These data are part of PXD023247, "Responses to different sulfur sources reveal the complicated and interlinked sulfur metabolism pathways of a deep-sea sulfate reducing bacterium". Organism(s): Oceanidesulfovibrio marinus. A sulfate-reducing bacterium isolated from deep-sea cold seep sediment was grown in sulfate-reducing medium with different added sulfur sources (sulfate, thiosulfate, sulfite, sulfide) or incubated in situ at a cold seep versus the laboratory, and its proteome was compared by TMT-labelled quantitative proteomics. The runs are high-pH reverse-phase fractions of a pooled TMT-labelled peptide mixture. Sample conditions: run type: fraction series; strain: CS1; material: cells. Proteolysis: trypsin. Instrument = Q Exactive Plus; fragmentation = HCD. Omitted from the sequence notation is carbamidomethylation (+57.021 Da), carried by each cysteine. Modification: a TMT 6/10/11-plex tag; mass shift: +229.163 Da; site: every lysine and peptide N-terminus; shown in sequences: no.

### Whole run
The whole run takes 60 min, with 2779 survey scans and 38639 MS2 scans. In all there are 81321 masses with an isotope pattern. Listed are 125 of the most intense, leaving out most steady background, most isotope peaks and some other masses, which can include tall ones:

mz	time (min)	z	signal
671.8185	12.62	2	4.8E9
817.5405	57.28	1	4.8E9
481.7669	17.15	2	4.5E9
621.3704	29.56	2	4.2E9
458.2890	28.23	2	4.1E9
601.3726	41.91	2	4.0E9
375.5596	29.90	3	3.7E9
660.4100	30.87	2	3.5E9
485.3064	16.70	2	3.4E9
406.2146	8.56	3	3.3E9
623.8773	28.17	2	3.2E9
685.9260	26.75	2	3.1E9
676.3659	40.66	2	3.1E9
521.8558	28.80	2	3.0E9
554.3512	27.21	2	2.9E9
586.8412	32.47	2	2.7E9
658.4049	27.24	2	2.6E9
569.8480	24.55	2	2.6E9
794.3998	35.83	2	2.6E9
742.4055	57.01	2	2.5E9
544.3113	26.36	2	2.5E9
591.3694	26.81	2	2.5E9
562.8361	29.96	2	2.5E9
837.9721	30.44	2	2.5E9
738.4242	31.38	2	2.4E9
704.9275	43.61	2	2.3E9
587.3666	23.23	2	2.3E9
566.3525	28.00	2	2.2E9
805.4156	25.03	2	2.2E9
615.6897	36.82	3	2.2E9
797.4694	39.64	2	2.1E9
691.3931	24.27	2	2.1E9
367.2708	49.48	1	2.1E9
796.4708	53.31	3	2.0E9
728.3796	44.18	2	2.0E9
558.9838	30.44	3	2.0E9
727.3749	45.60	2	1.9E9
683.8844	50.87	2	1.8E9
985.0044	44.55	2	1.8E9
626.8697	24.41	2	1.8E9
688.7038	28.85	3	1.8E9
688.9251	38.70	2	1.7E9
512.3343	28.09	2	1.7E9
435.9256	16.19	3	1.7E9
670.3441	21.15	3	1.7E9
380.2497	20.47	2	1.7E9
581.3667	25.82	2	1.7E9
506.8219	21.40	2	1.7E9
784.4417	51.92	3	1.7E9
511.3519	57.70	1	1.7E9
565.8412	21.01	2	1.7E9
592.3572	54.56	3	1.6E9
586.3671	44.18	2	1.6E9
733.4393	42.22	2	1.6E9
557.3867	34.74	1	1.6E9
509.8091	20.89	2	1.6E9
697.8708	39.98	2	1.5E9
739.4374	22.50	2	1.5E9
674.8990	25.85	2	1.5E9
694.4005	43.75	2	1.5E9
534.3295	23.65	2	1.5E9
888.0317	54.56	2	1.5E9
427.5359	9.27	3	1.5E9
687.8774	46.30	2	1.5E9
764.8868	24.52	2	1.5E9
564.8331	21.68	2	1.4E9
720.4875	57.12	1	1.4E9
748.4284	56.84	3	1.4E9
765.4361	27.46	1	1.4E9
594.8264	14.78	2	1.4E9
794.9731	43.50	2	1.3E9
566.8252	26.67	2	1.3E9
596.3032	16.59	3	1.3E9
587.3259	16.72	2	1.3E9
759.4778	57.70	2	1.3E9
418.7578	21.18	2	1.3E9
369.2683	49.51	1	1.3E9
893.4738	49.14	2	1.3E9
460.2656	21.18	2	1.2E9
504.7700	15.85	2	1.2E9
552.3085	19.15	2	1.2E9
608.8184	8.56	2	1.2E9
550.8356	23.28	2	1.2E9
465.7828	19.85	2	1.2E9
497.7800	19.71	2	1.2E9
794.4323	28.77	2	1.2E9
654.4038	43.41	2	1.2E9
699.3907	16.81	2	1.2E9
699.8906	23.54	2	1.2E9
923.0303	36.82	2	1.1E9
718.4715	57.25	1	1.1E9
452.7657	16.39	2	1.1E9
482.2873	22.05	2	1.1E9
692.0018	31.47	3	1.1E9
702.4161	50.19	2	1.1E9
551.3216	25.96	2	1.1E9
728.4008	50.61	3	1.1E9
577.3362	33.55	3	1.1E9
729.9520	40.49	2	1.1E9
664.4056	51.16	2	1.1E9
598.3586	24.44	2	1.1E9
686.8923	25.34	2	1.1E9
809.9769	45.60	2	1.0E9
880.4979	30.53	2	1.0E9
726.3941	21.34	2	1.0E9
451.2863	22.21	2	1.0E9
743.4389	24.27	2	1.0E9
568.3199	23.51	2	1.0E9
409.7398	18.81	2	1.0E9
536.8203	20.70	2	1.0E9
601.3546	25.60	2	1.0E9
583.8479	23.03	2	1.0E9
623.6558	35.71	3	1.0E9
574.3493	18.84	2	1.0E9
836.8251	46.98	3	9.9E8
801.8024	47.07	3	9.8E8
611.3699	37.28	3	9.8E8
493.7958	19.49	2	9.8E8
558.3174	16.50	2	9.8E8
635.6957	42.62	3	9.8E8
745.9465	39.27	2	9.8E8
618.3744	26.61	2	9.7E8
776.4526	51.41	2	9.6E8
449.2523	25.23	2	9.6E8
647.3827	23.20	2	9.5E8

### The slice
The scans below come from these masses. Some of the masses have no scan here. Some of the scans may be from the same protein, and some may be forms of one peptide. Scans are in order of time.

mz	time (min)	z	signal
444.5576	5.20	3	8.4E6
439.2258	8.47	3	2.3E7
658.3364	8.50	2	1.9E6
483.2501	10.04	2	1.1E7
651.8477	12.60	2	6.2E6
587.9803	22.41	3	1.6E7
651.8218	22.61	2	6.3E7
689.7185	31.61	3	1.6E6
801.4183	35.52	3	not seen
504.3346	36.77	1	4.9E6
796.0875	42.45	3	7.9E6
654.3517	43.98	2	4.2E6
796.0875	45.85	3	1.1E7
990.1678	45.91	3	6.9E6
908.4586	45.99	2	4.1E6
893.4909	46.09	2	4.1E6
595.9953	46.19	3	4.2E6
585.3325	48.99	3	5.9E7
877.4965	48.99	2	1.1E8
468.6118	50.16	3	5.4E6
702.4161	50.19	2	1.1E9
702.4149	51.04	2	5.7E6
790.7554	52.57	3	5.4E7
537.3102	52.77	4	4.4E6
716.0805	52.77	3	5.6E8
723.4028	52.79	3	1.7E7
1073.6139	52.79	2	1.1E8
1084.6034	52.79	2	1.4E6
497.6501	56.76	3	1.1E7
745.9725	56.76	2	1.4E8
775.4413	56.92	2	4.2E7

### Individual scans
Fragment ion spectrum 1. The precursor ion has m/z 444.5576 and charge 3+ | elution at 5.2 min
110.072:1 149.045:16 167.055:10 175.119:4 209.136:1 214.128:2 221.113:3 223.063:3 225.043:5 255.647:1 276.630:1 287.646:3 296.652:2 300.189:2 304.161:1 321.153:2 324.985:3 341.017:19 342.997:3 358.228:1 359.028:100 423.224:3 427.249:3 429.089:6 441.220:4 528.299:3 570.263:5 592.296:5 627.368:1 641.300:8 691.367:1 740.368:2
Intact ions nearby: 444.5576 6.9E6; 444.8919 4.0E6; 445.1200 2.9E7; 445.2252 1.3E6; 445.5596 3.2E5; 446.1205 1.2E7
Marked peaks: {"Imm-H": 110.072, "y1": 175.119, "y3^2+": 221.113, "y4-H2O^2+": 276.630, "y2": 304.161, "y5^2+": 321.153, "b1": 358.228, "parent-CH4SO^3+": 423.224, "b2-H2O": 427.249, "y3": 441.220, "b3-CH4SO": 528.299, "y4": 570.263, "b3": 592.296, "b4-CH4SO": 627.368, "y5": 641.300, "b4": 691.367, "y6": 740.368}
Peptide call: QSM(+15.99)VAEHER [firm]
Protein: Adenylosuccinate lyase (DQK91_02565, A0A6P1ZM09)

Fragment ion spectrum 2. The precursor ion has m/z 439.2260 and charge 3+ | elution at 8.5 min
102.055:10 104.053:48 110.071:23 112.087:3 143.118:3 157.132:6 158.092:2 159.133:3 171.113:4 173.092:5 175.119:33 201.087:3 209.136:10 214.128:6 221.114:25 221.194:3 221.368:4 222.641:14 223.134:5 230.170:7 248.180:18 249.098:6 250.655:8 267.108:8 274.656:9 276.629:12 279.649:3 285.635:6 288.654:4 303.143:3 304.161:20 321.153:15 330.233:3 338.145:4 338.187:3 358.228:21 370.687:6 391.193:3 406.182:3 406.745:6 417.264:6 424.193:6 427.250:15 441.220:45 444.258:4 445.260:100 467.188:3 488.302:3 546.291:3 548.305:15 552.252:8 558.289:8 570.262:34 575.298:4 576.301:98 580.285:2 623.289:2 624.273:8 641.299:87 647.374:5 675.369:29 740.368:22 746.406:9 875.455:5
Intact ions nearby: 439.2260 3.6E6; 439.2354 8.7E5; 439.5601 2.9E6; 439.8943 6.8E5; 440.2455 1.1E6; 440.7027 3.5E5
Compared with scan 1, this peptide measures about 15.99 Da lighter. Recurring here: that scan's y1, y2, y3, y3^2+, y4, y5, y5^2+ and y6. Moved by the same mass: that scan's b3 to 576.301, b4 to 675.369.
Marked peaks: {"Imm-E": 102.055, "Imm-M": 104.053, "Imm-H": 110.071, "Imm-R-NH3": 112.087, "int(VA-CO)": 143.118, "y1-NH3": 158.092, "int(VA)": 171.113, "int(AE-CO)": 173.092, "y1": 175.119, "int(AE)": 201.087, "y3^2+": 221.114, "whole tag": 230.170, "int(EH-H2O)": 249.098, "int(EH)": 267.108, "y4-H2O^2+": 276.629, "y4^2+": 285.635, "y2": 304.161, "y5^2+": 321.153, "a1": 330.233, "int(AEH)": 338.145, "b1": 358.228, "y6^2+": 370.687, "a2": 417.264, "y3-NH3": 424.193, "b2-H2O": 427.250, "y3": 441.220, "b2": 445.260, "int(AEHE)": 467.188, "a3": 548.305, "y4-H2O": 552.252, "b3-H2O": 558.289, "y4": 570.262, "b3": 576.301, "y5-H2O": 623.289, "y5-NH3": 624.273, "y5": 641.299, "a4": 647.374, "b4": 675.369, "y6": 740.368, "b5": 746.406, "b6": 875.455}
Peptide call: QSMVAEHER [firm]
Protein: Adenylosuccinate lyase (DQK91_02565, A0A6P1ZM09)

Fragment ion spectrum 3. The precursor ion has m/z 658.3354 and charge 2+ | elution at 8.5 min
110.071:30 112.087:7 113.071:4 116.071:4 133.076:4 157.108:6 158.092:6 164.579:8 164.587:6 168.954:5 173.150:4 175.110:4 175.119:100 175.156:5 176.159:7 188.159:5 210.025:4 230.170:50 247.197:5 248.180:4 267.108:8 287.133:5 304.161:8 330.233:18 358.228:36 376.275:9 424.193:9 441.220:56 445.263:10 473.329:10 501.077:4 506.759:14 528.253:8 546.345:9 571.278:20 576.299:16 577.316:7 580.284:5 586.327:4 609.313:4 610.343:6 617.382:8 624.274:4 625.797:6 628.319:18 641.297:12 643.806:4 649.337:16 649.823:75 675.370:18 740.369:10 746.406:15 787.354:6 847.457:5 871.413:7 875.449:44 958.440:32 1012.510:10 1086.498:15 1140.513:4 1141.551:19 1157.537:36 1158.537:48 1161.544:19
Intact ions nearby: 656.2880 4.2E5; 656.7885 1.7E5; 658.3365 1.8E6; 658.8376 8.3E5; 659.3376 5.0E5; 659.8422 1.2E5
The same neutral mass as scan 2, in a different charge state and at about the same time. The peaks in common include that scan's b4, b5, b6, y1, y2, y3, y5 and y6.
Marked peaks: {"Imm-H": 110.071, "Imm-R-NH3": 112.087, "y1-H2O": 157.108, "y1-NH3": 158.092, "y1": 175.119, "whole tag": 230.170, "int(EH)": 267.108, "y2-NH3": 287.133, "y2": 304.161, "a1": 330.233, "b1": 358.228, "y3-NH3": 424.193, "y3": 441.220, "b2": 445.263, "b7^2+": 506.759, "b8^2+": 571.278, "b3": 576.299, "y5-NH3": 624.274, "y5": 641.297, "parent-NH3^2+": 649.823, "b4": 675.370, "y6": 740.369, "b5": 746.406, "a6": 847.457, "y7": 871.413, "b6": 875.449, "y8": 958.440, "b7": 1012.510, "b8": 1141.551}
Peptide call: QSMVAEHER [firm]
Protein: Adenylosuccinate lyase (DQK91_02565, A0A6P1ZM09)

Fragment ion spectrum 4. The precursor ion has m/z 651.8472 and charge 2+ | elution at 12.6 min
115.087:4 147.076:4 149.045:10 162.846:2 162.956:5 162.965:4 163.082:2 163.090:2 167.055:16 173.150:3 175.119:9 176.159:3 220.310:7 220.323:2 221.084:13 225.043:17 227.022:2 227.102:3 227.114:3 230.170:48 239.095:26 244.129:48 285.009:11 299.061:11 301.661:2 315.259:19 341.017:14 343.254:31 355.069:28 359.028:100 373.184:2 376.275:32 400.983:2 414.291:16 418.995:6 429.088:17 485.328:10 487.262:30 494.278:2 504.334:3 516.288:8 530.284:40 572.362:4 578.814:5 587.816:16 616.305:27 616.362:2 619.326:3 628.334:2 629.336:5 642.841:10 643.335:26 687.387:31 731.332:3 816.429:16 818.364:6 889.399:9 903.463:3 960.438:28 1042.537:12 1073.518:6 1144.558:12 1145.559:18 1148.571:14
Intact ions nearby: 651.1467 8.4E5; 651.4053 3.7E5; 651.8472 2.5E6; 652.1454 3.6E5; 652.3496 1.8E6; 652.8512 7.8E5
Marked peaks: {"y1": 147.076, "y2-NH3": 227.102, "whole tag": 230.170, "y2": 244.129, "a1": 315.259, "b1": 343.254, "int(ESR)": 373.184, "b2": 414.291, "b3": 485.328, "y4": 487.262, "b8^2+": 530.284, "b4": 572.362, "b9^2+": 578.814, "y5": 616.305, "parent-H2O^2+": 642.841, "parent-NH3^2+": 643.335, "b5": 687.387, "y6": 731.332, "b6": 816.429, "y7": 818.364, "y8": 889.399, "b7": 903.463, "y9": 960.438, "b8-NH3": 1042.537}
Peptide call: IAASDESRPQ [firm]
Protein: Ancillary SecYEG translocon subunit (DQK91_13370, A0A6P1ZG37)

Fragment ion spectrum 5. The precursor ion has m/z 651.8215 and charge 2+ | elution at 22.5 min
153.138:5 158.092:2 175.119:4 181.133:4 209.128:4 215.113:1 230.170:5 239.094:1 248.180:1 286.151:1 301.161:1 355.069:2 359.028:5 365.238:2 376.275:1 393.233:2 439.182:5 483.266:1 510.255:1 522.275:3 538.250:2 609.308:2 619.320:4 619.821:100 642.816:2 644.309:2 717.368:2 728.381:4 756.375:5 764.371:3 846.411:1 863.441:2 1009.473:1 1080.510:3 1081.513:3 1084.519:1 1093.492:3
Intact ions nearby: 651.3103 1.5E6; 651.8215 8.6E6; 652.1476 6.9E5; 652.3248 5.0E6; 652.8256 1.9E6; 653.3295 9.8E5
Marked peaks: {"y1-NH3": 158.092, "y1": 175.119, "y2-NH3": 215.113, "whole tag": 230.170, "y3-NH3": 286.151, "a1": 365.238, "b1": 393.233, "y5-CH4SO": 483.266, "b2": 522.275, "b3": 609.308, "parent-CH4SO^2+": 619.821, "parent-H2O^2+": 642.816, "y7-CH4SO": 717.368, "a4": 728.381, "b4": 756.375, "y8-CH4SO": 846.411}
Peptide call: YESFPM(+15.99)AGR [good]
Protein: Adenylosuccinate lyase (DQK91_02565, A0A6P1ZM09)

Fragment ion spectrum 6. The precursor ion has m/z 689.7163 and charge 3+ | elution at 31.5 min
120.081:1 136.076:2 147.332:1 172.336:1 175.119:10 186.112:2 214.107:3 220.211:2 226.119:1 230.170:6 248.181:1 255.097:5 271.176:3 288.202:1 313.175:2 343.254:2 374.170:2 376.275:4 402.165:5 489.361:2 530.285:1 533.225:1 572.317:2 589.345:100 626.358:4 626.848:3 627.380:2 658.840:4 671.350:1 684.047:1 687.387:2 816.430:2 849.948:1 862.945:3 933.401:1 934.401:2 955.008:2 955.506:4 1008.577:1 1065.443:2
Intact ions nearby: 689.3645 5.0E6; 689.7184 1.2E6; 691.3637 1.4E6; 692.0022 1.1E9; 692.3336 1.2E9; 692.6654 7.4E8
Against scan 4, the neutral mass is about 764.45 Da heavier. The peaks in common include scan 4's b1, b5, b6 and b8^2+. Shifted by that mass: that scan's y2 to 1008.577 (y6 here).
Marked peaks: {"Imm-Y": 136.076, "whole tag": 230.170, "b1": 343.254, "y1": 376.275, "y2": 489.361, "b8^2+": 530.285, "y8^2+": 626.358, "parent-NH3^3+": 684.047, "b5": 687.387, "b6": 816.430, "y13^2+": 862.945, "y6": 1008.577}
Peptide call: IAASDESRPQMYLK [good]
Protein: Ancillary SecYEG translocon subunit (DQK91_13370, A0A6P1ZG37)

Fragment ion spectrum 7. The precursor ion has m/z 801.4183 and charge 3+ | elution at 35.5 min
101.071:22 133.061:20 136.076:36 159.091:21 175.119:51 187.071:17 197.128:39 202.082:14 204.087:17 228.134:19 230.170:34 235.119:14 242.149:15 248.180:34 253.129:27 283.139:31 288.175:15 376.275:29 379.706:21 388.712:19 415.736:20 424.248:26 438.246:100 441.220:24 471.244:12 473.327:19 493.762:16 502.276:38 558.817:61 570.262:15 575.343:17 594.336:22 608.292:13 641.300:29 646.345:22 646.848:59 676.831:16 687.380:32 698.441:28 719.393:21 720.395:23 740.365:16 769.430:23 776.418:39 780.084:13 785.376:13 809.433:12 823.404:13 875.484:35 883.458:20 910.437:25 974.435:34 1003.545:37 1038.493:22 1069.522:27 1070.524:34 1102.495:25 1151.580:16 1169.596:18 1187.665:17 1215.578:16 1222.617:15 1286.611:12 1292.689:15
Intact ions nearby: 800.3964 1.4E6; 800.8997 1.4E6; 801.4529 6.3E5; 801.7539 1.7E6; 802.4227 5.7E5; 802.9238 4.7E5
Against scan 1, this peptide measures about 1070.58 Da heavier. The peaks in common include that scan's y1, y3, y4, y5 and y6.
Marked peaks: {"Imm-Q": 101.071, "y1": 175.119, "whole tag": 230.170, "y3": 441.220, "y4": 570.262, "b3": 575.343, "y10^2+": 608.292, "y5": 641.300, "y6": 740.365, "b5": 776.418, "parent-CH4SO^3+": 780.084, "y7-CH4SO": 823.404, "b6": 875.484, "y8-CH4SO": 910.437, "y8": 974.435, "b7": 1003.545, "y9-CH4SO": 1038.493, "y9": 1102.495, "y10-CH4SO": 1151.580, "b9": 1187.665, "y10": 1215.578, "y11-CH4SO": 1222.617, "y11": 1286.611}
Peptide call: VVM(+15.99)SNVQLALQSM(+15.99)VAEHER [firm]
Protein: Adenylosuccinate lyase (DQK91_02565, A0A6P1ZM09)

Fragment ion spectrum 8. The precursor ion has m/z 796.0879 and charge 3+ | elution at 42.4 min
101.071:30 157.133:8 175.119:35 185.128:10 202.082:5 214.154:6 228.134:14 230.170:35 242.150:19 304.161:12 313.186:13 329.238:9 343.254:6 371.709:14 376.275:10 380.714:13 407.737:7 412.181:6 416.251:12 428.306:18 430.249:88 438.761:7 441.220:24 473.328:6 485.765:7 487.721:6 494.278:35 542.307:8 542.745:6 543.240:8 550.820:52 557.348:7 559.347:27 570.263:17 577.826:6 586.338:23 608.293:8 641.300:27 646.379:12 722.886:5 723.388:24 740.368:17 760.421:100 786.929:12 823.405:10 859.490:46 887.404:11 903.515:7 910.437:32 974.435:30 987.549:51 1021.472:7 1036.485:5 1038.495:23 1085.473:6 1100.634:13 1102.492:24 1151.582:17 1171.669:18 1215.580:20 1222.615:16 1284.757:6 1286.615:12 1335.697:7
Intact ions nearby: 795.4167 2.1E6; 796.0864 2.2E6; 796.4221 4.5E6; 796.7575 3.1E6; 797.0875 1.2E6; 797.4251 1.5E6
Relative to scan 7, the neutral mass is about 15.99 Da lighter. Recurring here: that scan's y4, y5, y6, y8, y9, y10, y10^2+ and y11. Shifted by that mass: scan 7's b3 to 559.347, b5 to 760.421, b6 to 859.490, b7 to 987.549, b9 to 1171.669.
Marked peaks: {"Imm-Q": 101.071, "int(LA-CO)": 157.133, "y1": 175.119, "int(LA)": 185.128, "int(SN)": 202.082, "int(QL-CO)": 214.154, "int(VQ)": 228.134, "whole tag": 230.170, "int(QL)": 242.150, "y2": 304.161, "int(QLA)": 313.186, "b1": 329.238, "b2": 428.306, "y3": 441.220, "y8^2+": 487.721, "y9-H2O^2+": 542.745, "y9-NH3^2+": 543.240, "b3": 559.347, "y4": 570.263, "y10^2+": 608.293, "y5": 641.300, "b4": 646.379, "y6": 740.368, "b5": 760.421, "y7-CH4SO": 823.405, "b6": 859.490, "y7": 887.404, "y8-CH4SO": 910.437, "y8": 974.435, "b7": 987.549, "y9-CH4SO": 1038.495, "y9-NH3": 1085.473, "b8": 1100.634, "y9": 1102.492, "y10-CH4SO": 1151.582, "b9": 1171.669, "y10": 1215.580, "y11-CH4SO": 1222.615, "b10": 1284.757, "y11": 1286.615, "y12-CH4SO": 1335.697}
Peptide call: VVMSNVQLALQSM(+15.99)VAEHER [firm]
Protein: Adenylosuccinate lyase (DQK91_02565, A0A6P1ZM09)

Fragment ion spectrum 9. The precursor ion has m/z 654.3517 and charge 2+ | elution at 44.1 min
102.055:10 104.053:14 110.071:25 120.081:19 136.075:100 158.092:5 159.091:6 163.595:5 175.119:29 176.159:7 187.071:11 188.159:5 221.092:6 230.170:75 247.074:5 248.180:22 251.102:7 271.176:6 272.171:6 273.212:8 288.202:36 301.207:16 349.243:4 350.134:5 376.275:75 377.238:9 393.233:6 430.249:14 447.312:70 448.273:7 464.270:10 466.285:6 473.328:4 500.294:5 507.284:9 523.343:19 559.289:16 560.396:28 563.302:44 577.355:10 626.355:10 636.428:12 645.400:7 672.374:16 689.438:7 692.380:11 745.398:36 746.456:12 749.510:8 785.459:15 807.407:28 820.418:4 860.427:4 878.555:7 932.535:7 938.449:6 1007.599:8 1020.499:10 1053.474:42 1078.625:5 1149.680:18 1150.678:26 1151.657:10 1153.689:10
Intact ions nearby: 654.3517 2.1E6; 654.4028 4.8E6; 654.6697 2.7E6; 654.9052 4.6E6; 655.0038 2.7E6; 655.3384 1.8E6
Marked peaks: {"Imm-E": 102.055, "Imm-F": 120.081, "y1-NH3": 158.092, "Imm-W": 159.091, "y1": 175.119, "whole tag": 230.170, "y2-NH3": 271.176, "y2": 288.202, "a1": 349.243, "b1": 377.238, "b2": 448.273, "b3": 563.302, "y6": 745.398, "b5": 820.418, "y7": 860.427, "b7": 1020.499}
Peptide call: FAN(+0.98)WAAELR [firm]
Protein: Adenylosuccinate lyase (DQK91_02565, A0A6P1ZM09)

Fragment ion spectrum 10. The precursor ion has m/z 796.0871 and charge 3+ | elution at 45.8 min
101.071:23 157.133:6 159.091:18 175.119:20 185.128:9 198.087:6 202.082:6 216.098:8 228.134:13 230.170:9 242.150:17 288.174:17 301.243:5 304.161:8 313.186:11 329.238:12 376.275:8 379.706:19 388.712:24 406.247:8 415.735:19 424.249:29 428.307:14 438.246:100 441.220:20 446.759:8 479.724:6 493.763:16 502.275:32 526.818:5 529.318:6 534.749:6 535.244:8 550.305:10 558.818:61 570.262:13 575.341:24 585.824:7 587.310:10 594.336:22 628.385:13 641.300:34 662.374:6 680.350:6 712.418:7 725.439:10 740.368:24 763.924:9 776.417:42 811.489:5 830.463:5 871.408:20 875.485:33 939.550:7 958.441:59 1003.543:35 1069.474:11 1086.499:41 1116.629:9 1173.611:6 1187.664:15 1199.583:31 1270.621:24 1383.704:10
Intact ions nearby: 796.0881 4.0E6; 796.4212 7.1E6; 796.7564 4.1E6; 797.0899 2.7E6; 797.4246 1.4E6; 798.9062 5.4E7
The same precursor as scan 8, but 3 min later. A modification may sit on another residue here, which would move the fragments between the two sites. Recurring here: scan 8's b1, b2, y1, y2, y3, y4, y5 and y6.
Marked peaks: {"Imm-Q": 101.071, "int(LA-CO)": 157.133, "y1": 175.119, "int(LA)": 185.128, "int(QS-H2O)": 198.087, "int(SN)": 202.082, "int(QS)": 216.098, "int(VQ)": 228.134, "whole tag": 230.170, "int(QL)": 242.150, "a1": 301.243, "y2": 304.161, "int(QLA)": 313.186, "b1": 329.238, "b2": 428.307, "y3": 441.220, "y8^2+": 479.724, "y9-H2O^2+": 534.749, "y9-NH3^2+": 535.244, "y4": 570.262, "b3": 575.341, "y5": 641.300, "b4": 662.374, "b5-CH4SO": 712.418, "y6": 740.368, "b5": 776.417, "b6-CH4SO": 811.489, "y7": 871.408, "b6": 875.485, "b7-CH4SO": 939.550, "y8": 958.441, "b7": 1003.543, "y9-NH3": 1069.474, "y9": 1086.499, "b8": 1116.629, "b9": 1187.664, "y10": 1199.583, "y11": 1270.621, "y12": 1383.704}
Peptide call: VVM(+15.99)SNVQLALQSMVAEHER [firm]
Protein: Adenylosuccinate lyase (DQK91_02565, A0A6P1ZM09)

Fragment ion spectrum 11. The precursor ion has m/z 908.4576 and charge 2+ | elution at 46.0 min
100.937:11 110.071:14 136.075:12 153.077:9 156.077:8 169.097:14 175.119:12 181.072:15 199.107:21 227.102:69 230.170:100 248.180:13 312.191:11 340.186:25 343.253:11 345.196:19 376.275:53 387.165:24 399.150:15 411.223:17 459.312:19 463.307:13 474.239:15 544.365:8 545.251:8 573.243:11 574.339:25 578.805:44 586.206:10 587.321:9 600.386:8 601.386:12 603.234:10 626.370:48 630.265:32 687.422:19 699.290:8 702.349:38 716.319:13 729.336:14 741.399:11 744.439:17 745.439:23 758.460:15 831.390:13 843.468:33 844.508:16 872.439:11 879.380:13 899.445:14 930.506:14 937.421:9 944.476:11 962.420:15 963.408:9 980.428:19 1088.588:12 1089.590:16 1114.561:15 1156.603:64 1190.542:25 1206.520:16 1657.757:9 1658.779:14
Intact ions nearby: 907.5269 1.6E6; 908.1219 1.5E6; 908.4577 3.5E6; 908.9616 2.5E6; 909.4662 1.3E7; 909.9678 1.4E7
Marked peaks: {"Imm-Y": 136.075, "whole tag": 230.170, "b1": 345.196, "y1": 376.275, "y2": 463.307, "b2": 474.239, "b3": 587.321, "y3": 626.370, "b4": 702.349, "y4": 741.399, "b5": 831.390, "y5": 872.439, "parent-H2O^2+": 899.445, "b6": 944.476, "y7": 1114.561, "b8": 1190.542}
Peptide call: DELN(+0.98)ELMDYSK [firm]
Protein: Adenylosuccinate lyase (DQK91_02565, A0A6P1ZM09)

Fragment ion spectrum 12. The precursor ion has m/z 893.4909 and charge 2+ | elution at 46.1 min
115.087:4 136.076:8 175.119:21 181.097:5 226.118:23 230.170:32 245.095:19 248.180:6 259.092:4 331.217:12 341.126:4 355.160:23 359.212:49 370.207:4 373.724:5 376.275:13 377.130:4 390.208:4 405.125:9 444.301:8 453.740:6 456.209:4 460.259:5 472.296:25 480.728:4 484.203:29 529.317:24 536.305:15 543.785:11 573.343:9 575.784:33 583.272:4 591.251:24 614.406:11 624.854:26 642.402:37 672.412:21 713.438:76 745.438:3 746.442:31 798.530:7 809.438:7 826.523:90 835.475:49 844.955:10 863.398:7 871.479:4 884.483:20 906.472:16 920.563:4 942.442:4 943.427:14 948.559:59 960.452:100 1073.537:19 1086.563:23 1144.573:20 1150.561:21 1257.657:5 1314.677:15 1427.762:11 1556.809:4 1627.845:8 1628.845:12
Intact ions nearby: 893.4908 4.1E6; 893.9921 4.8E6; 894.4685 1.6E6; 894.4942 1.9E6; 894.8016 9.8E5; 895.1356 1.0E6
Marked peaks: {"y1": 175.119, "whole tag": 230.170, "a1": 331.217, "b1": 359.212, "y4": 390.208, "a2": 444.301, "b2": 472.296, "y9^2+": 480.728, "b3": 529.317, "y5-NH3": 591.251, "a4": 614.406, "b4": 642.402, "b5": 713.438, "a6": 798.530, "b6": 826.523, "y8": 863.398, "parent-H2O^2+": 884.483, "y9-H2O": 942.442, "y9-NH3": 943.427, "y9": 960.452, "y10": 1073.537, "y11": 1144.573, "y12": 1257.657, "y13": 1314.677, "y14": 1427.762}
Peptide call: ELGLALPPTGW(+31.99)GSAR [good]
Protein: Adenylosuccinate lyase (DQK91_02565, A0A6P1ZM09)

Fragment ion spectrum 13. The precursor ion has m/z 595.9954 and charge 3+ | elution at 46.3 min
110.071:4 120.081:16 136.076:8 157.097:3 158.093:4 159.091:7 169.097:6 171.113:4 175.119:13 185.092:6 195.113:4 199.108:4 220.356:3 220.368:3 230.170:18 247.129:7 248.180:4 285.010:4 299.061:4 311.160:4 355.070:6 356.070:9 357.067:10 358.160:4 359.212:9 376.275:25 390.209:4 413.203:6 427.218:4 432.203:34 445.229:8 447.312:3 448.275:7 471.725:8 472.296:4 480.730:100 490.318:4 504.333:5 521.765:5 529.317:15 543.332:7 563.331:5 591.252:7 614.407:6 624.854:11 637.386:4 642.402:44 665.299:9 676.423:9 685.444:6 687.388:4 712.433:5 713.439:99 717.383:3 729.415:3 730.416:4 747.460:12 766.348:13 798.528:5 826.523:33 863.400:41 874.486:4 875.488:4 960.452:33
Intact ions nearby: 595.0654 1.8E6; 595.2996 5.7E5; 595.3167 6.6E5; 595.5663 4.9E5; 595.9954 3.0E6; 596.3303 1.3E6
Same neutral mass as scan 12, at another charge and at about the same time. The peaks in common include scan 12's b4, b5, b6, y1, y4, y8, y9 and y9^2+.
Marked peaks: {"y1-NH3": 158.093, "Imm-W": 159.091, "int(LG)": 171.113, "y1": 175.119, "int(PP)": 195.113, "int(PT)": 199.108, "whole tag": 230.170, "b1": 359.212, "y4": 390.209, "y8^2+": 432.203, "y9-H2O^2+": 471.725, "b2": 472.296, "y9^2+": 480.730, "b3": 529.317, "y5-NH3": 591.252, "a4": 614.407, "b4": 642.402, "y6": 665.299, "a5": 685.444, "b5": 713.439, "y7": 766.348, "a6": 798.528, "b6": 826.523, "y8": 863.400, "y9": 960.452}
Peptide call: ELGLALPPTGW(+31.99)GSAR [good]
Protein: Adenylosuccinate lyase (DQK91_02565, A0A6P1ZM09)

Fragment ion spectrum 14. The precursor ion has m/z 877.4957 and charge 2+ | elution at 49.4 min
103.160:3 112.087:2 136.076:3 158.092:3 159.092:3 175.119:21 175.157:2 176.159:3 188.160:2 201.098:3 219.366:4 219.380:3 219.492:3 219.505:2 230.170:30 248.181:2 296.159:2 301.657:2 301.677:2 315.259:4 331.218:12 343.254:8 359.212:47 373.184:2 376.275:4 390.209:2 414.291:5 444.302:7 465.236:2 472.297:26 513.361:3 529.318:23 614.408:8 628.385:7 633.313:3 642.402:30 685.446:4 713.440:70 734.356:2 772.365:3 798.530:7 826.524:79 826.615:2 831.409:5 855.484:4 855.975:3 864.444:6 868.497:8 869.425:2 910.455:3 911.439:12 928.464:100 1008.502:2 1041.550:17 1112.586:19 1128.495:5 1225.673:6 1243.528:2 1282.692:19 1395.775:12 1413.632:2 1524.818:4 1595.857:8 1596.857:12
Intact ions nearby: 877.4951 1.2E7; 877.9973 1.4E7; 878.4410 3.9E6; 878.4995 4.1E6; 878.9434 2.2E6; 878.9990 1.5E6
Relative to scan 13, this peptide measures about 31.99 Da lighter. The peaks in common include scan 13's b1, b2, b3, b4, b5, b6, y1 and y4. Moved by the same mass: scan 13's y6 to 633.313, y7 to 734.356, y8 to 831.409, y9 to 928.464.
Marked peaks: {"Imm-R-NH3": 112.087, "y1-NH3": 158.092, "Imm-W": 159.092, "y1": 175.119, "whole tag": 230.170, "int(PPT)": 296.159, "a1": 331.218, "b1": 359.212, "y4-NH3": 373.184, "y4": 390.209, "a2": 444.302, "b2": 472.297, "b3": 529.318, "a4": 614.408, "y6": 633.313, "b4": 642.402, "a5": 685.446, "b5": 713.440, "y7": 734.356, "a6": 798.530, "b6": 826.524, "y8": 831.409, "y9-H2O": 910.455, "y9-NH3": 911.439, "y9": 928.464, "y10": 1041.550, "y11": 1112.586, "y12": 1225.673, "y13": 1282.692, "y14": 1395.775}
Peptide call: ELGLALPPTGWGSAR [firm]
Protein: Adenylosuccinate lyase (DQK91_02565, A0A6P1ZM09)

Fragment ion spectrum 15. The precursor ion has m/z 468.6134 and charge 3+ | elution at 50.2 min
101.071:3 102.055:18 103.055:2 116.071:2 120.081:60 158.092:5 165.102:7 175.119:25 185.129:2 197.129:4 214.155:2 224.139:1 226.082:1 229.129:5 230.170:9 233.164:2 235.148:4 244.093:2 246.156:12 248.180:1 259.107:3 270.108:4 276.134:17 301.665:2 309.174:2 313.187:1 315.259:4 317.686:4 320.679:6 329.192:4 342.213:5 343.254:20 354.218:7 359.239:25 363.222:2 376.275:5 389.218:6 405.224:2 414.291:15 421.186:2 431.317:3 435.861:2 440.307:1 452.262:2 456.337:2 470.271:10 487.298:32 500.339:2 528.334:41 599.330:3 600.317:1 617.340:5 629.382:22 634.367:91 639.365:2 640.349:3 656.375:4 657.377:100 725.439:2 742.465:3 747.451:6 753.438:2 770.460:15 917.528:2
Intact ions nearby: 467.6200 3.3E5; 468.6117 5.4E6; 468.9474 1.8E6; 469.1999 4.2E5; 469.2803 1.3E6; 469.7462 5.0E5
Marked peaks: {"Imm-Q": 101.071, "Imm-E": 102.055, "Imm-F": 120.081, "y1-NH3": 158.092, "y1": 175.119, "int(LA)": 185.129, "int(NE-H2O)": 226.082, "y2-NH3": 229.129, "whole tag": 230.170, "int(NE)": 244.093, "y2": 246.156, "int(FQ)": 276.134, "y5-NH3^2+": 309.174, "int(QLA)": 313.187, "a1": 315.259, "y5^2+": 317.686, "y3-NH3": 342.213, "b1": 343.254, "y3": 359.239, "int(IFQ)": 389.218, "b2": 414.291, "y4-NH3": 470.271, "y4": 487.298, "a3": 500.339, "b3": 528.334, "y5-NH3": 617.340, "a4": 629.382, "y5": 634.367, "b4-H2O": 639.365, "b4-NH3": 640.349, "b4": 657.377, "a5": 742.465, "y6": 747.451, "b5-NH3": 753.438, "b5": 770.460, "b6": 917.528}
Peptide call: IANEIFQLAR [firm]
Protein: Adenylosuccinate lyase (DQK91_02565, A0A6P1ZM09)

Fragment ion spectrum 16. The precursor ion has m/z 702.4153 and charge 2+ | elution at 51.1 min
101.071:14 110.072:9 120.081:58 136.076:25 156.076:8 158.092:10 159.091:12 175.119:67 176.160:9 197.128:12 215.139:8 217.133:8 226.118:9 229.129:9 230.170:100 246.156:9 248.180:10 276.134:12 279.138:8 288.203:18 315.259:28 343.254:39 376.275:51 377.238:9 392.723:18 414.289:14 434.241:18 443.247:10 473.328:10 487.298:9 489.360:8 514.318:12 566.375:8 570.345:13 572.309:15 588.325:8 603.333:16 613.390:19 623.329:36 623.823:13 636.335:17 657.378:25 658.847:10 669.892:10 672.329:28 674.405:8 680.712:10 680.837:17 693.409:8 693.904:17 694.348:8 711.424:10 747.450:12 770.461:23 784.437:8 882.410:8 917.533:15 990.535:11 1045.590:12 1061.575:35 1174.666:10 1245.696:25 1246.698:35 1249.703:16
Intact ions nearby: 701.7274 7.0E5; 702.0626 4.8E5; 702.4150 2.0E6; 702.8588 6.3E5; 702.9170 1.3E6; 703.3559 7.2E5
Same neutral mass as scan 15, in a different charge state. Recurring here: that scan's b2, b4, b5, b6, y1, y2, y4 and y6.
Marked peaks: {"Imm-Q": 101.071, "Imm-F": 120.081, "y1-NH3": 158.092, "y1": 175.119, "y2-NH3": 229.129, "whole tag": 230.170, "y2": 246.156, "a1": 315.259, "b1": 343.254, "b2": 414.289, "y4": 487.298, "b4": 657.378, "parent-H2O^2+": 693.409, "parent-NH3^2+": 693.904, "y6": 747.450, "b5": 770.461, "b6": 917.533, "y8": 990.535, "b7": 1045.590, "y9": 1061.575}
Peptide call: IANEIFQLAR [firm]
Protein: Adenylosuccinate lyase (DQK91_02565, A0A6P1ZM09)

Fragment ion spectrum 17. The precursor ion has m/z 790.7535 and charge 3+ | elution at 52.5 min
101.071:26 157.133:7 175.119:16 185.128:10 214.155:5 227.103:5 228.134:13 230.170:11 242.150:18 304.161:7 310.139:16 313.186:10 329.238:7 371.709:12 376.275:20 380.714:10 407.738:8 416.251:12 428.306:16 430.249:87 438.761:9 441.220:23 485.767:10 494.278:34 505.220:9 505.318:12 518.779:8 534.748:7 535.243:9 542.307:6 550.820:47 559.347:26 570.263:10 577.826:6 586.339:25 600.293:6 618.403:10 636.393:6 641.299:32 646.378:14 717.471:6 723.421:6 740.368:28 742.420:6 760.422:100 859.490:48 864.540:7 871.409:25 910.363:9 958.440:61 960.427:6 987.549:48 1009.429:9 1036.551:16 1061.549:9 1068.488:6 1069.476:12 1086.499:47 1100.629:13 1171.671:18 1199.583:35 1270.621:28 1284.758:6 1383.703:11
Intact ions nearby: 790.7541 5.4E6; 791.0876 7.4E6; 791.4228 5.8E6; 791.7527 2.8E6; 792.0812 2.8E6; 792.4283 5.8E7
Compared with scan 10, the neutral mass is about 16.00 Da lighter. The peaks in common include that scan's y5, y6, y7, y8, y9, y10, y11 and y12. Moved by the same mass: scan 10's b3 to 559.347, b4 to 646.378, b5 to 760.422, b6 to 859.490, b7 to 987.549.
Marked peaks: {"Imm-Q": 101.071, "int(LA-CO)": 157.133, "y1": 175.119, "int(LA)": 185.128, "int(QL-CO)": 214.155, "int(VQ)": 228.134, "whole tag": 230.170, "int(QL)": 242.150, "y2": 304.161, "int(QLA)": 313.186, "b1": 329.238, "b2": 428.306, "y3": 441.220, "y9-H2O^2+": 534.748, "y9-NH3^2+": 535.243, "b3": 559.347, "y4": 570.263, "y10^2+": 600.293, "y5": 641.299, "b4": 646.378, "y6": 740.368, "b5": 760.422, "b6": 859.490, "y7": 871.409, "y8": 958.440, "b7": 987.549, "y9-H2O": 1068.488, "y9-NH3": 1069.476, "y9": 1086.499, "b8": 1100.629, "b9": 1171.671, "y10": 1199.583, "y11": 1270.621, "b10": 1284.758, "y12": 1383.703}
Peptide call: VVMSNVQLALQSMVAEHER [firm]
Protein: Adenylosuccinate lyase (DQK91_02565, A0A6P1ZM09)

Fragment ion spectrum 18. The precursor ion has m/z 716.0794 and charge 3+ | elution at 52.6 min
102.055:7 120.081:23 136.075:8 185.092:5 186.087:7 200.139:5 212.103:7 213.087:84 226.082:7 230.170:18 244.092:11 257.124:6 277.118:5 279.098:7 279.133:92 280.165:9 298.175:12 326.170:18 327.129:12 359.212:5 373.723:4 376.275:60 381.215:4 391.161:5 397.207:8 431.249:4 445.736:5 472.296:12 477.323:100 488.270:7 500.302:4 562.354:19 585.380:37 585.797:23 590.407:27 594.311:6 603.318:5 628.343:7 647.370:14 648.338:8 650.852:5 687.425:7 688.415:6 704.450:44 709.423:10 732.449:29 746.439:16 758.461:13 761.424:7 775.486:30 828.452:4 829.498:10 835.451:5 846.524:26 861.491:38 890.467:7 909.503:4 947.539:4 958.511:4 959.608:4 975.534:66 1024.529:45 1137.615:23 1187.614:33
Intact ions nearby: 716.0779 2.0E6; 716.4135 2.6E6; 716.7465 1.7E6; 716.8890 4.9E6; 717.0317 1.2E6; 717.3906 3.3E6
Marked peaks: {"Imm-E": 102.055, "Imm-F": 120.081, "int(PD-CO)": 185.092, "int(AN)": 186.087, "int(NP)": 212.103, "int(PD)": 213.087, "int(EN-H2O)": 226.082, "whole tag": 230.170, "int(EN)": 244.092, "int(AAN)": 257.124, "int(FE)": 277.118, "int(PDI)": 326.170, "int(NPD)": 327.129, "b1": 359.212, "y1": 376.275, "int(FEN)": 391.161, "int(PDIA)": 397.207, "b2": 472.296, "y2": 477.323, "b3": 585.380, "y3": 590.407, "y4-NH3": 687.425, "y4": 704.450, "b4": 732.449, "y5-NH3": 758.461, "y5": 775.486, "y6-NH3": 829.498, "y6": 846.524, "b5": 861.491, "a6": 947.539, "b6-NH3": 958.511, "y7": 959.608, "b6": 975.534, "b8": 1187.614}
Peptide call: ELLFENPDIAANLTK [firm]
Protein: Adenylosuccinate lyase (DQK91_02565, A0A6P1ZM09)
Likely interfering peptide: VMGMLESCSSQFWK, charge 3, m/z 716.70; its peaks: y2 562.354, b4 648.338, y3 709.423, b5 761.424, b6 890.467

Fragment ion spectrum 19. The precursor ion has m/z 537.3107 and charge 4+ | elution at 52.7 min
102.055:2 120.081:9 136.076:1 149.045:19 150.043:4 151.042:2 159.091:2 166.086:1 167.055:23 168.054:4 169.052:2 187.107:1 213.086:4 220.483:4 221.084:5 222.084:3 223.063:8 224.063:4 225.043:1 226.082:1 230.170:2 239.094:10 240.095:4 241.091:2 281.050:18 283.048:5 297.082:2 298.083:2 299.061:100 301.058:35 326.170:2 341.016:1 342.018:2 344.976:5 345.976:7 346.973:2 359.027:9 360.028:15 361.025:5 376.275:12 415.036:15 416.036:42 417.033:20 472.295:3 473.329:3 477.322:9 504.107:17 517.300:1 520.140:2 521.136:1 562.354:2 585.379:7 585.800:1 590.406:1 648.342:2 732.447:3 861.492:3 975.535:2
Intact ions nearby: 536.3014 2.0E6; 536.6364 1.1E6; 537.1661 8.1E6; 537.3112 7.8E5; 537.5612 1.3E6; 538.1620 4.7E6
Same neutral mass as scan 18, at another charge and at about the same time. Recurring here: scan 18's b2, b3, b4, b5, b6, y1, y2 and y3.
Marked peaks: {"Imm-E": 102.055, "Imm-F": 120.081, "whole tag": 230.170, "y1": 376.275, "b2": 472.295, "y2": 477.322, "b3": 585.379, "y3": 590.406, "b4": 732.447, "b5": 861.492, "b6": 975.535}
Peptide call: ELLFENPDIAANLTK [good]
Protein: Adenylosuccinate lyase (DQK91_02565, A0A6P1ZM09)

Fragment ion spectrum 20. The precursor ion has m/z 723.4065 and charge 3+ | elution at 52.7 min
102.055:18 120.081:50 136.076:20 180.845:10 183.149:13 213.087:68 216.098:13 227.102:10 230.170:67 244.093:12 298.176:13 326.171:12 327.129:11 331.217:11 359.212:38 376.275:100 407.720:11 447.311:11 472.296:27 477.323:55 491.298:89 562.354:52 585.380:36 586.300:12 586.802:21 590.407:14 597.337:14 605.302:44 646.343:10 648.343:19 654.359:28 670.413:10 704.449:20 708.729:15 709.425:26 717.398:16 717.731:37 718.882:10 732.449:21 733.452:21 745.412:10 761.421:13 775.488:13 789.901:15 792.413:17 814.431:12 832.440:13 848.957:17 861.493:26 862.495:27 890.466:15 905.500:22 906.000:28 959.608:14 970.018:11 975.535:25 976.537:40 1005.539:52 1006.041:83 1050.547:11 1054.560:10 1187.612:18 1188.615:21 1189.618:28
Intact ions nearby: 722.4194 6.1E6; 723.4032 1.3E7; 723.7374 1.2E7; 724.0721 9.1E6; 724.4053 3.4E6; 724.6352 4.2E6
Against scan 18, the neutral mass is about 21.98 Da heavier. The peaks in common include scan 18's b5, b6, y1, y2, y3, y4, y5 and y7.
Marked peaks: {"Imm-E": 102.055, "Imm-F": 120.081, "whole tag": 230.170, "a1": 331.217, "b1": 359.212, "y1": 376.275, "b2": 472.296, "y2": 477.323, "b3": 585.380, "y3": 590.407, "y9^2+": 597.337, "y10^2+": 654.359, "y4": 704.449, "parent-H2O^3+": 717.398, "parent-NH3^3+": 717.731, "y11^2+": 718.882, "b4": 732.449, "y5": 775.488, "y12^2+": 792.413, "y13^2+": 848.957, "b5": 861.493, "b5 isotope": 862.495, "y14^2+": 905.500, "y14^2+ isotope": 906.000, "y7": 959.608, "b6": 975.535}
Peptide call: ELLFENPDIAANLTK, carrying a sodium ion in place of a proton (+21.982 Da) at an undetermined site [good]
Protein: Adenylosuccinate lyase (DQK91_02565, A0A6P1ZM09)

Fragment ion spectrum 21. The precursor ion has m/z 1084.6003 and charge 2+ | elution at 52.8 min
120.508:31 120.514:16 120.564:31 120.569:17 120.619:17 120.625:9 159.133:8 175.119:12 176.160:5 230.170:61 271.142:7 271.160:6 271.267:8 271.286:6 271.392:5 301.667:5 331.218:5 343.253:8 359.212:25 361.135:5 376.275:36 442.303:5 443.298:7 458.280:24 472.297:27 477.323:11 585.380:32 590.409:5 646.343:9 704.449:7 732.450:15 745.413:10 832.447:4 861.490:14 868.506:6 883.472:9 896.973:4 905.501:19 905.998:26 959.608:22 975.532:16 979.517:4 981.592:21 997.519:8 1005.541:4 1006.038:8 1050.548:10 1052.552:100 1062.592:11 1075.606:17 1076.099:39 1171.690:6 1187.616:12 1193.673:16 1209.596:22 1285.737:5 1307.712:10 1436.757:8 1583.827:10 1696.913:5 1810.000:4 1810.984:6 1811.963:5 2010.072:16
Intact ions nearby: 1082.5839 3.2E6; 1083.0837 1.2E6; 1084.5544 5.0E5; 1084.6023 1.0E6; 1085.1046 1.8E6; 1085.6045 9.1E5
The same neutral mass as scan 20, at another charge and at about the same time. Shared peaks include that scan's b5, b6, y1, y2, y3, y4, y7 and y14^2+.
Marked peaks: {"whole tag": 230.170, "a1": 331.218, "b1": 359.212, "y1": 376.275, "b2": 472.297, "y2": 477.323, "b3": 585.380, "y3": 590.409, "y4": 704.449, "b4": 732.450, "b5": 861.490, "y14^2+": 905.501, "y14^2+ isotope": 905.998, "y7": 959.608, "b6": 975.532, "parent-H2O^2+": 1075.606, "parent-NH3^2+": 1076.099, "y9": 1193.673, "b8": 1209.596, "y10": 1307.712, "y11": 1436.757, "y12": 1583.827, "y13": 1696.913, "y14": 1810.000}
Peptide call: ELLFENPDIAANLTK with a sodium ion in place of a proton (+21.982 Da); the site is not settled [good]
Protein: Adenylosuccinate lyase (DQK91_02565, A0A6P1ZM09)

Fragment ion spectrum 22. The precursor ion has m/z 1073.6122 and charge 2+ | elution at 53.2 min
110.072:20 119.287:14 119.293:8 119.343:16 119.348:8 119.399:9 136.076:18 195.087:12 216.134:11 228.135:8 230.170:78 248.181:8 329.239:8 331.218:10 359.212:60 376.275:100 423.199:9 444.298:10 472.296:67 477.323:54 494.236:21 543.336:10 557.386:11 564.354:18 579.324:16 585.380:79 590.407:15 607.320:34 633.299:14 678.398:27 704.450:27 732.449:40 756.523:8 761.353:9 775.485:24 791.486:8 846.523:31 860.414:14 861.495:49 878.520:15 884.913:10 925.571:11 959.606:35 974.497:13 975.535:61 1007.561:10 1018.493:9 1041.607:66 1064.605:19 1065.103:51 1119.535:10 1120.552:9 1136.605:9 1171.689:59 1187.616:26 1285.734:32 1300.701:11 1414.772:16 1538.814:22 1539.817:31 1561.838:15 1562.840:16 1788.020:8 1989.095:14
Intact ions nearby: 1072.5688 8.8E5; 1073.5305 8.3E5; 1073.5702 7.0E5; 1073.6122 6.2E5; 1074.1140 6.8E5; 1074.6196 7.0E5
The same neutral mass as scan 19, in a different charge state and at about the same time. Recurring here: scan 19's b2, b3, b4, b5, b6, y1, y2 and y3.
Marked peaks: {"int(NL)": 228.135, "whole tag": 230.170, "a1": 331.218, "b1": 359.212, "y1": 376.275, "a2": 444.298, "b2": 472.296, "y2": 477.323, "a3": 557.386, "b3": 585.380, "y3": 590.407, "y4": 704.450, "b4": 732.449, "y5": 775.485, "y6": 846.523, "b5": 861.495, "y7": 959.606, "b6": 975.535, "parent-H2O^2+": 1064.605, "parent-NH3^2+": 1065.103, "y9": 1171.689, "b8": 1187.616, "y10": 1285.734, "b9": 1300.701, "y11": 1414.772, "b12-H2O": 1538.814, "b12-H2O isotope": 1539.817, "y12": 1561.838, "y12 isotope": 1562.840, "y14": 1788.020}
Peptide call: ELLFENPDIAANLTK [firm]
Protein: Adenylosuccinate lyase (DQK91_02565, A0A6P1ZM09)

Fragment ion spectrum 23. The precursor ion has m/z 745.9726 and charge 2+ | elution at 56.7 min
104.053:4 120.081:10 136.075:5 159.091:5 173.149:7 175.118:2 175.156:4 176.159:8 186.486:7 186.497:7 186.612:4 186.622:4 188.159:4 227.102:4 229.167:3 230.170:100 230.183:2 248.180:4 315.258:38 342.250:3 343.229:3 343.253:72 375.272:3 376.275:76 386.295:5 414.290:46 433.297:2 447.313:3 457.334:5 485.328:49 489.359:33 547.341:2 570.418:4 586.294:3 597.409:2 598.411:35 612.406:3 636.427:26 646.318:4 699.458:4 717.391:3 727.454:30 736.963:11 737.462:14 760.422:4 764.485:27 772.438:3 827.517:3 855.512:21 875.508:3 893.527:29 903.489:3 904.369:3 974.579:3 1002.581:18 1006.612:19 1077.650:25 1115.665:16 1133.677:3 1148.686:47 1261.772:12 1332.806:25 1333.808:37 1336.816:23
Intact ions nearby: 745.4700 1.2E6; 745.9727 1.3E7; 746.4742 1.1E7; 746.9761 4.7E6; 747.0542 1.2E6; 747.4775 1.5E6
Marked peaks: {"Imm-F": 120.081, "whole tag": 230.170, "a1": 315.258, "b1": 343.253, "y1": 376.275, "a2": 386.295, "b2": 414.290, "a3": 457.334, "b3": 485.328, "y2": 489.359, "a4": 570.418, "b4": 598.411, "y3": 636.427, "a5": 699.458, "b5": 727.454, "parent-H2O^2+": 736.963, "parent-NH3^2+": 737.462, "y4": 764.485, "a6": 827.517, "b6": 855.512, "y5": 893.527, "a7": 974.579, "b7": 1002.581, "y6": 1006.612, "y7": 1077.650, "b8": 1115.665, "y8": 1148.686}
Peptide call: IAALEQFLK [firm]
Protein: Ancillary SecYEG translocon subunit (DQK91_13370, A0A6P1ZG37)

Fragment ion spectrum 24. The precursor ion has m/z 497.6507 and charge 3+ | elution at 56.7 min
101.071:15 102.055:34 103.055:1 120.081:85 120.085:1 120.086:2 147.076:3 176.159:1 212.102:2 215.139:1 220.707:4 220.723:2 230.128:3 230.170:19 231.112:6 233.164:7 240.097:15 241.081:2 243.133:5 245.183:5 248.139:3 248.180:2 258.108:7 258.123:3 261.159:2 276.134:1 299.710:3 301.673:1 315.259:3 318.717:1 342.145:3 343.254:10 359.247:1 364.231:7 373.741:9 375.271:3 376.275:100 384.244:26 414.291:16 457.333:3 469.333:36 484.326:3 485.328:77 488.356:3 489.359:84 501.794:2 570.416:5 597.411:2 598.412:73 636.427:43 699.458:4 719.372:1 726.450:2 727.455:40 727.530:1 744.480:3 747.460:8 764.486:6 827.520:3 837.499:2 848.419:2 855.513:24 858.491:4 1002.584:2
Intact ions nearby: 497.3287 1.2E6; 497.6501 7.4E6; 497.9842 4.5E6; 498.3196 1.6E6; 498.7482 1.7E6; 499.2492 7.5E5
The same neutral mass as scan 23, at another charge and at about the same time. The peaks in common include that scan's b4, b5, b6, b7, y1, y2, y3 and y4.
Marked peaks: {"Imm-Q": 101.071, "Imm-E": 102.055, "Imm-F": 120.081, "int(LE-CO)": 215.139, "whole tag": 230.170, "int(FL-CO)": 233.164, "int(EQ-H2O)": 240.097, "int(LE)": 243.133, "y2^2+": 245.183, "int(QF-CO)": 248.139, "int(EQ)": 258.108, "int(FL)": 261.159, "int(QF)": 276.134, "a1": 315.259, "y3^2+": 318.717, "b1": 343.254, "y1-NH3": 359.247, "y1": 376.275, "b2": 414.291, "a3": 457.333, "b3": 485.328, "y2": 489.359, "a4": 570.416, "b4": 598.412, "y3": 636.427, "a5": 699.458, "b5": 727.455, "y4-NH3": 747.460, "y4": 764.486, "a6": 827.520, "b6-H2O": 837.499, "b6": 855.513, "b7": 1002.584}
Peptide call: IAALEQFLK [firm]
Protein: Ancillary SecYEG translocon subunit (DQK91_13370, A0A6P1ZG37)

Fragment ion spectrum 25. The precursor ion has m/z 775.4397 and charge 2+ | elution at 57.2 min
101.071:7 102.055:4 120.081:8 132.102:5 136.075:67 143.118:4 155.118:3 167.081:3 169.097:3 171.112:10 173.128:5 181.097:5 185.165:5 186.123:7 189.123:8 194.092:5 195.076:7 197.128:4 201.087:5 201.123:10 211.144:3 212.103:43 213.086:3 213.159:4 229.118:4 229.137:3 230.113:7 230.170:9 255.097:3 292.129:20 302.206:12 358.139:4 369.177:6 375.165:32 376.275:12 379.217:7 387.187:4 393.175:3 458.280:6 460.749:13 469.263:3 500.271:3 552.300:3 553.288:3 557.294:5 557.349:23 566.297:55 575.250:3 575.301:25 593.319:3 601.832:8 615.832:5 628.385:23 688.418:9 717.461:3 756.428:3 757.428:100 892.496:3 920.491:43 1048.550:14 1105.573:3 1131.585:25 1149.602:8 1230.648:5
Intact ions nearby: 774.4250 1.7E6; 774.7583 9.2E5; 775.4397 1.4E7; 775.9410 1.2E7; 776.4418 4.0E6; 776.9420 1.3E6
Marked peaks: {"Imm-Q": 101.071, "Imm-E": 102.055, "y1": 132.102, "Imm-Y": 136.075, "y2-H2O": 171.112, "int(TV-CO)": 173.128, "int(IV-CO)": 185.165, "y2": 189.123, "int(AE)": 201.087, "int(TV)": 201.123, "int(QT-H2O)": 212.103, "int(IV)": 213.159, "int(QT)": 230.113, "whole tag": 230.170, "int(YQ)": 292.129, "y3": 302.206, "int(YQT-H2O)": 375.165, "int(YQT)": 393.175, "b2": 458.280, "b3": 557.349, "b4": 628.385, "b5": 757.428, "a6": 892.496, "b6": 920.491, "b7": 1048.550, "b8-H2O": 1131.585, "b8": 1149.602, "b9-H2O": 1230.648}
Peptide call: DIVAEYQTVLGL [firm]
Protein: Adenylosuccinate lyase (DQK91_02565, A0A6P1ZM09)

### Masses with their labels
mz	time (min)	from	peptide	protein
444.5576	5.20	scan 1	QSM(+15.99)VAEHER	Adenylosuccinate lyase (A0A6P1ZM09)
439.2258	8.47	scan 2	QSMVAEHER	Adenylosuccinate lyase (A0A6P1ZM09)
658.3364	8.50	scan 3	QSMVAEHER	Adenylosuccinate lyase (A0A6P1ZM09)
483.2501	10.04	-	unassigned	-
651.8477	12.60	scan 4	IAASDESRPQ	Ancillary SecYEG translocon subunit (A0A6P1ZG37)
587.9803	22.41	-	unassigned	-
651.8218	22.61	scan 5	YESFPM(+15.99)AGR	Adenylosuccinate lyase (A0A6P1ZM09)
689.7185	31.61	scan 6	IAASDESRPQMYLK	Ancillary SecYEG translocon subunit (A0A6P1ZG37)
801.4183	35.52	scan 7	VVM(+15.99)SNVQLALQSM(+15.99)VAEHER	Adenylosuccinate lyase (A0A6P1ZM09)
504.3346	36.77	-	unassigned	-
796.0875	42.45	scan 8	VVMSNVQLALQSM(+15.99)VAEHER	Adenylosuccinate lyase (A0A6P1ZM09)
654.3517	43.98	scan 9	FAN(+0.98)WAAELR	Adenylosuccinate lyase (A0A6P1ZM09)
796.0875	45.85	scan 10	VVM(+15.99)SNVQLALQSMVAEHER	Adenylosuccinate lyase (A0A6P1ZM09)
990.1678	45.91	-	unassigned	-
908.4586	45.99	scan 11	DELN(+0.98)ELMDYSK	Adenylosuccinate lyase (A0A6P1ZM09)
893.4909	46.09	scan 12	ELGLALPPTGW(+31.99)GSAR	Adenylosuccinate lyase (A0A6P1ZM09)
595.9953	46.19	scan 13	ELGLALPPTGW(+31.99)GSAR	Adenylosuccinate lyase (A0A6P1ZM09)
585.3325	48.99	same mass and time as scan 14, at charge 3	ELGLALPPTGWGSAR	Adenylosuccinate lyase (A0A6P1ZM09)
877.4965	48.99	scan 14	ELGLALPPTGWGSAR	Adenylosuccinate lyase (A0A6P1ZM09)
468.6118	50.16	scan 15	IANEIFQLAR	Adenylosuccinate lyase (A0A6P1ZM09)
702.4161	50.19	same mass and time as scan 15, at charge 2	IANEIFQLAR	Adenylosuccinate lyase (A0A6P1ZM09)
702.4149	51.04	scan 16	IANEIFQLAR	Adenylosuccinate lyase (A0A6P1ZM09)
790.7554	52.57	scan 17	VVMSNVQLALQSMVAEHER	Adenylosuccinate lyase (A0A6P1ZM09)
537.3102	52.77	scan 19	ELLFENPDIAANLTK	Adenylosuccinate lyase (A0A6P1ZM09)
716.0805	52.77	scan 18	ELLFENPDIAANLTK	Adenylosuccinate lyase (A0A6P1ZM09)
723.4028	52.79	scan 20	ELLFENPDIAANLTK with a sodium ion in place of a proton (+21.982 Da); the site is not settled	Adenylosuccinate lyase (A0A6P1ZM09)
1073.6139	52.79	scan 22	ELLFENPDIAANLTK	Adenylosuccinate lyase (A0A6P1ZM09)
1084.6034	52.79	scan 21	ELLFENPDIAANLTK with a sodium ion in place of a proton (+21.982 Da); the site is not settled	Adenylosuccinate lyase (A0A6P1ZM09)
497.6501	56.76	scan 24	IAALEQFLK	Ancillary SecYEG translocon subunit (A0A6P1ZG37)
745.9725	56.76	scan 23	IAALEQFLK	Ancillary SecYEG translocon subunit (A0A6P1ZG37)
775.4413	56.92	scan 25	DIVAEYQTVLGL	Adenylosuccinate lyase (A0A6P1ZM09)

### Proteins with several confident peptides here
- Scans 1, 2, 3, 5, 7, 8, 9, 10, 11, 12, 13, 14, 15, 16, 17, 18, 19, 20, 21, 22 and 25: 9 peptides of Adenylosuccinate lyase (DQK91_02565, A0A6P1ZM09). These scans cover residues 144-152, 167-175, 217-243, 251-260, 298-316 and 406-431 of its 460 residues.
- Scans 4, 6, 23 and 24: 3 peptides of Ancillary SecYEG translocon subunit (DQK91_13370, A0A6P1ZG37). These scans cover residues 97-105 and 211-224 of its 238 residues.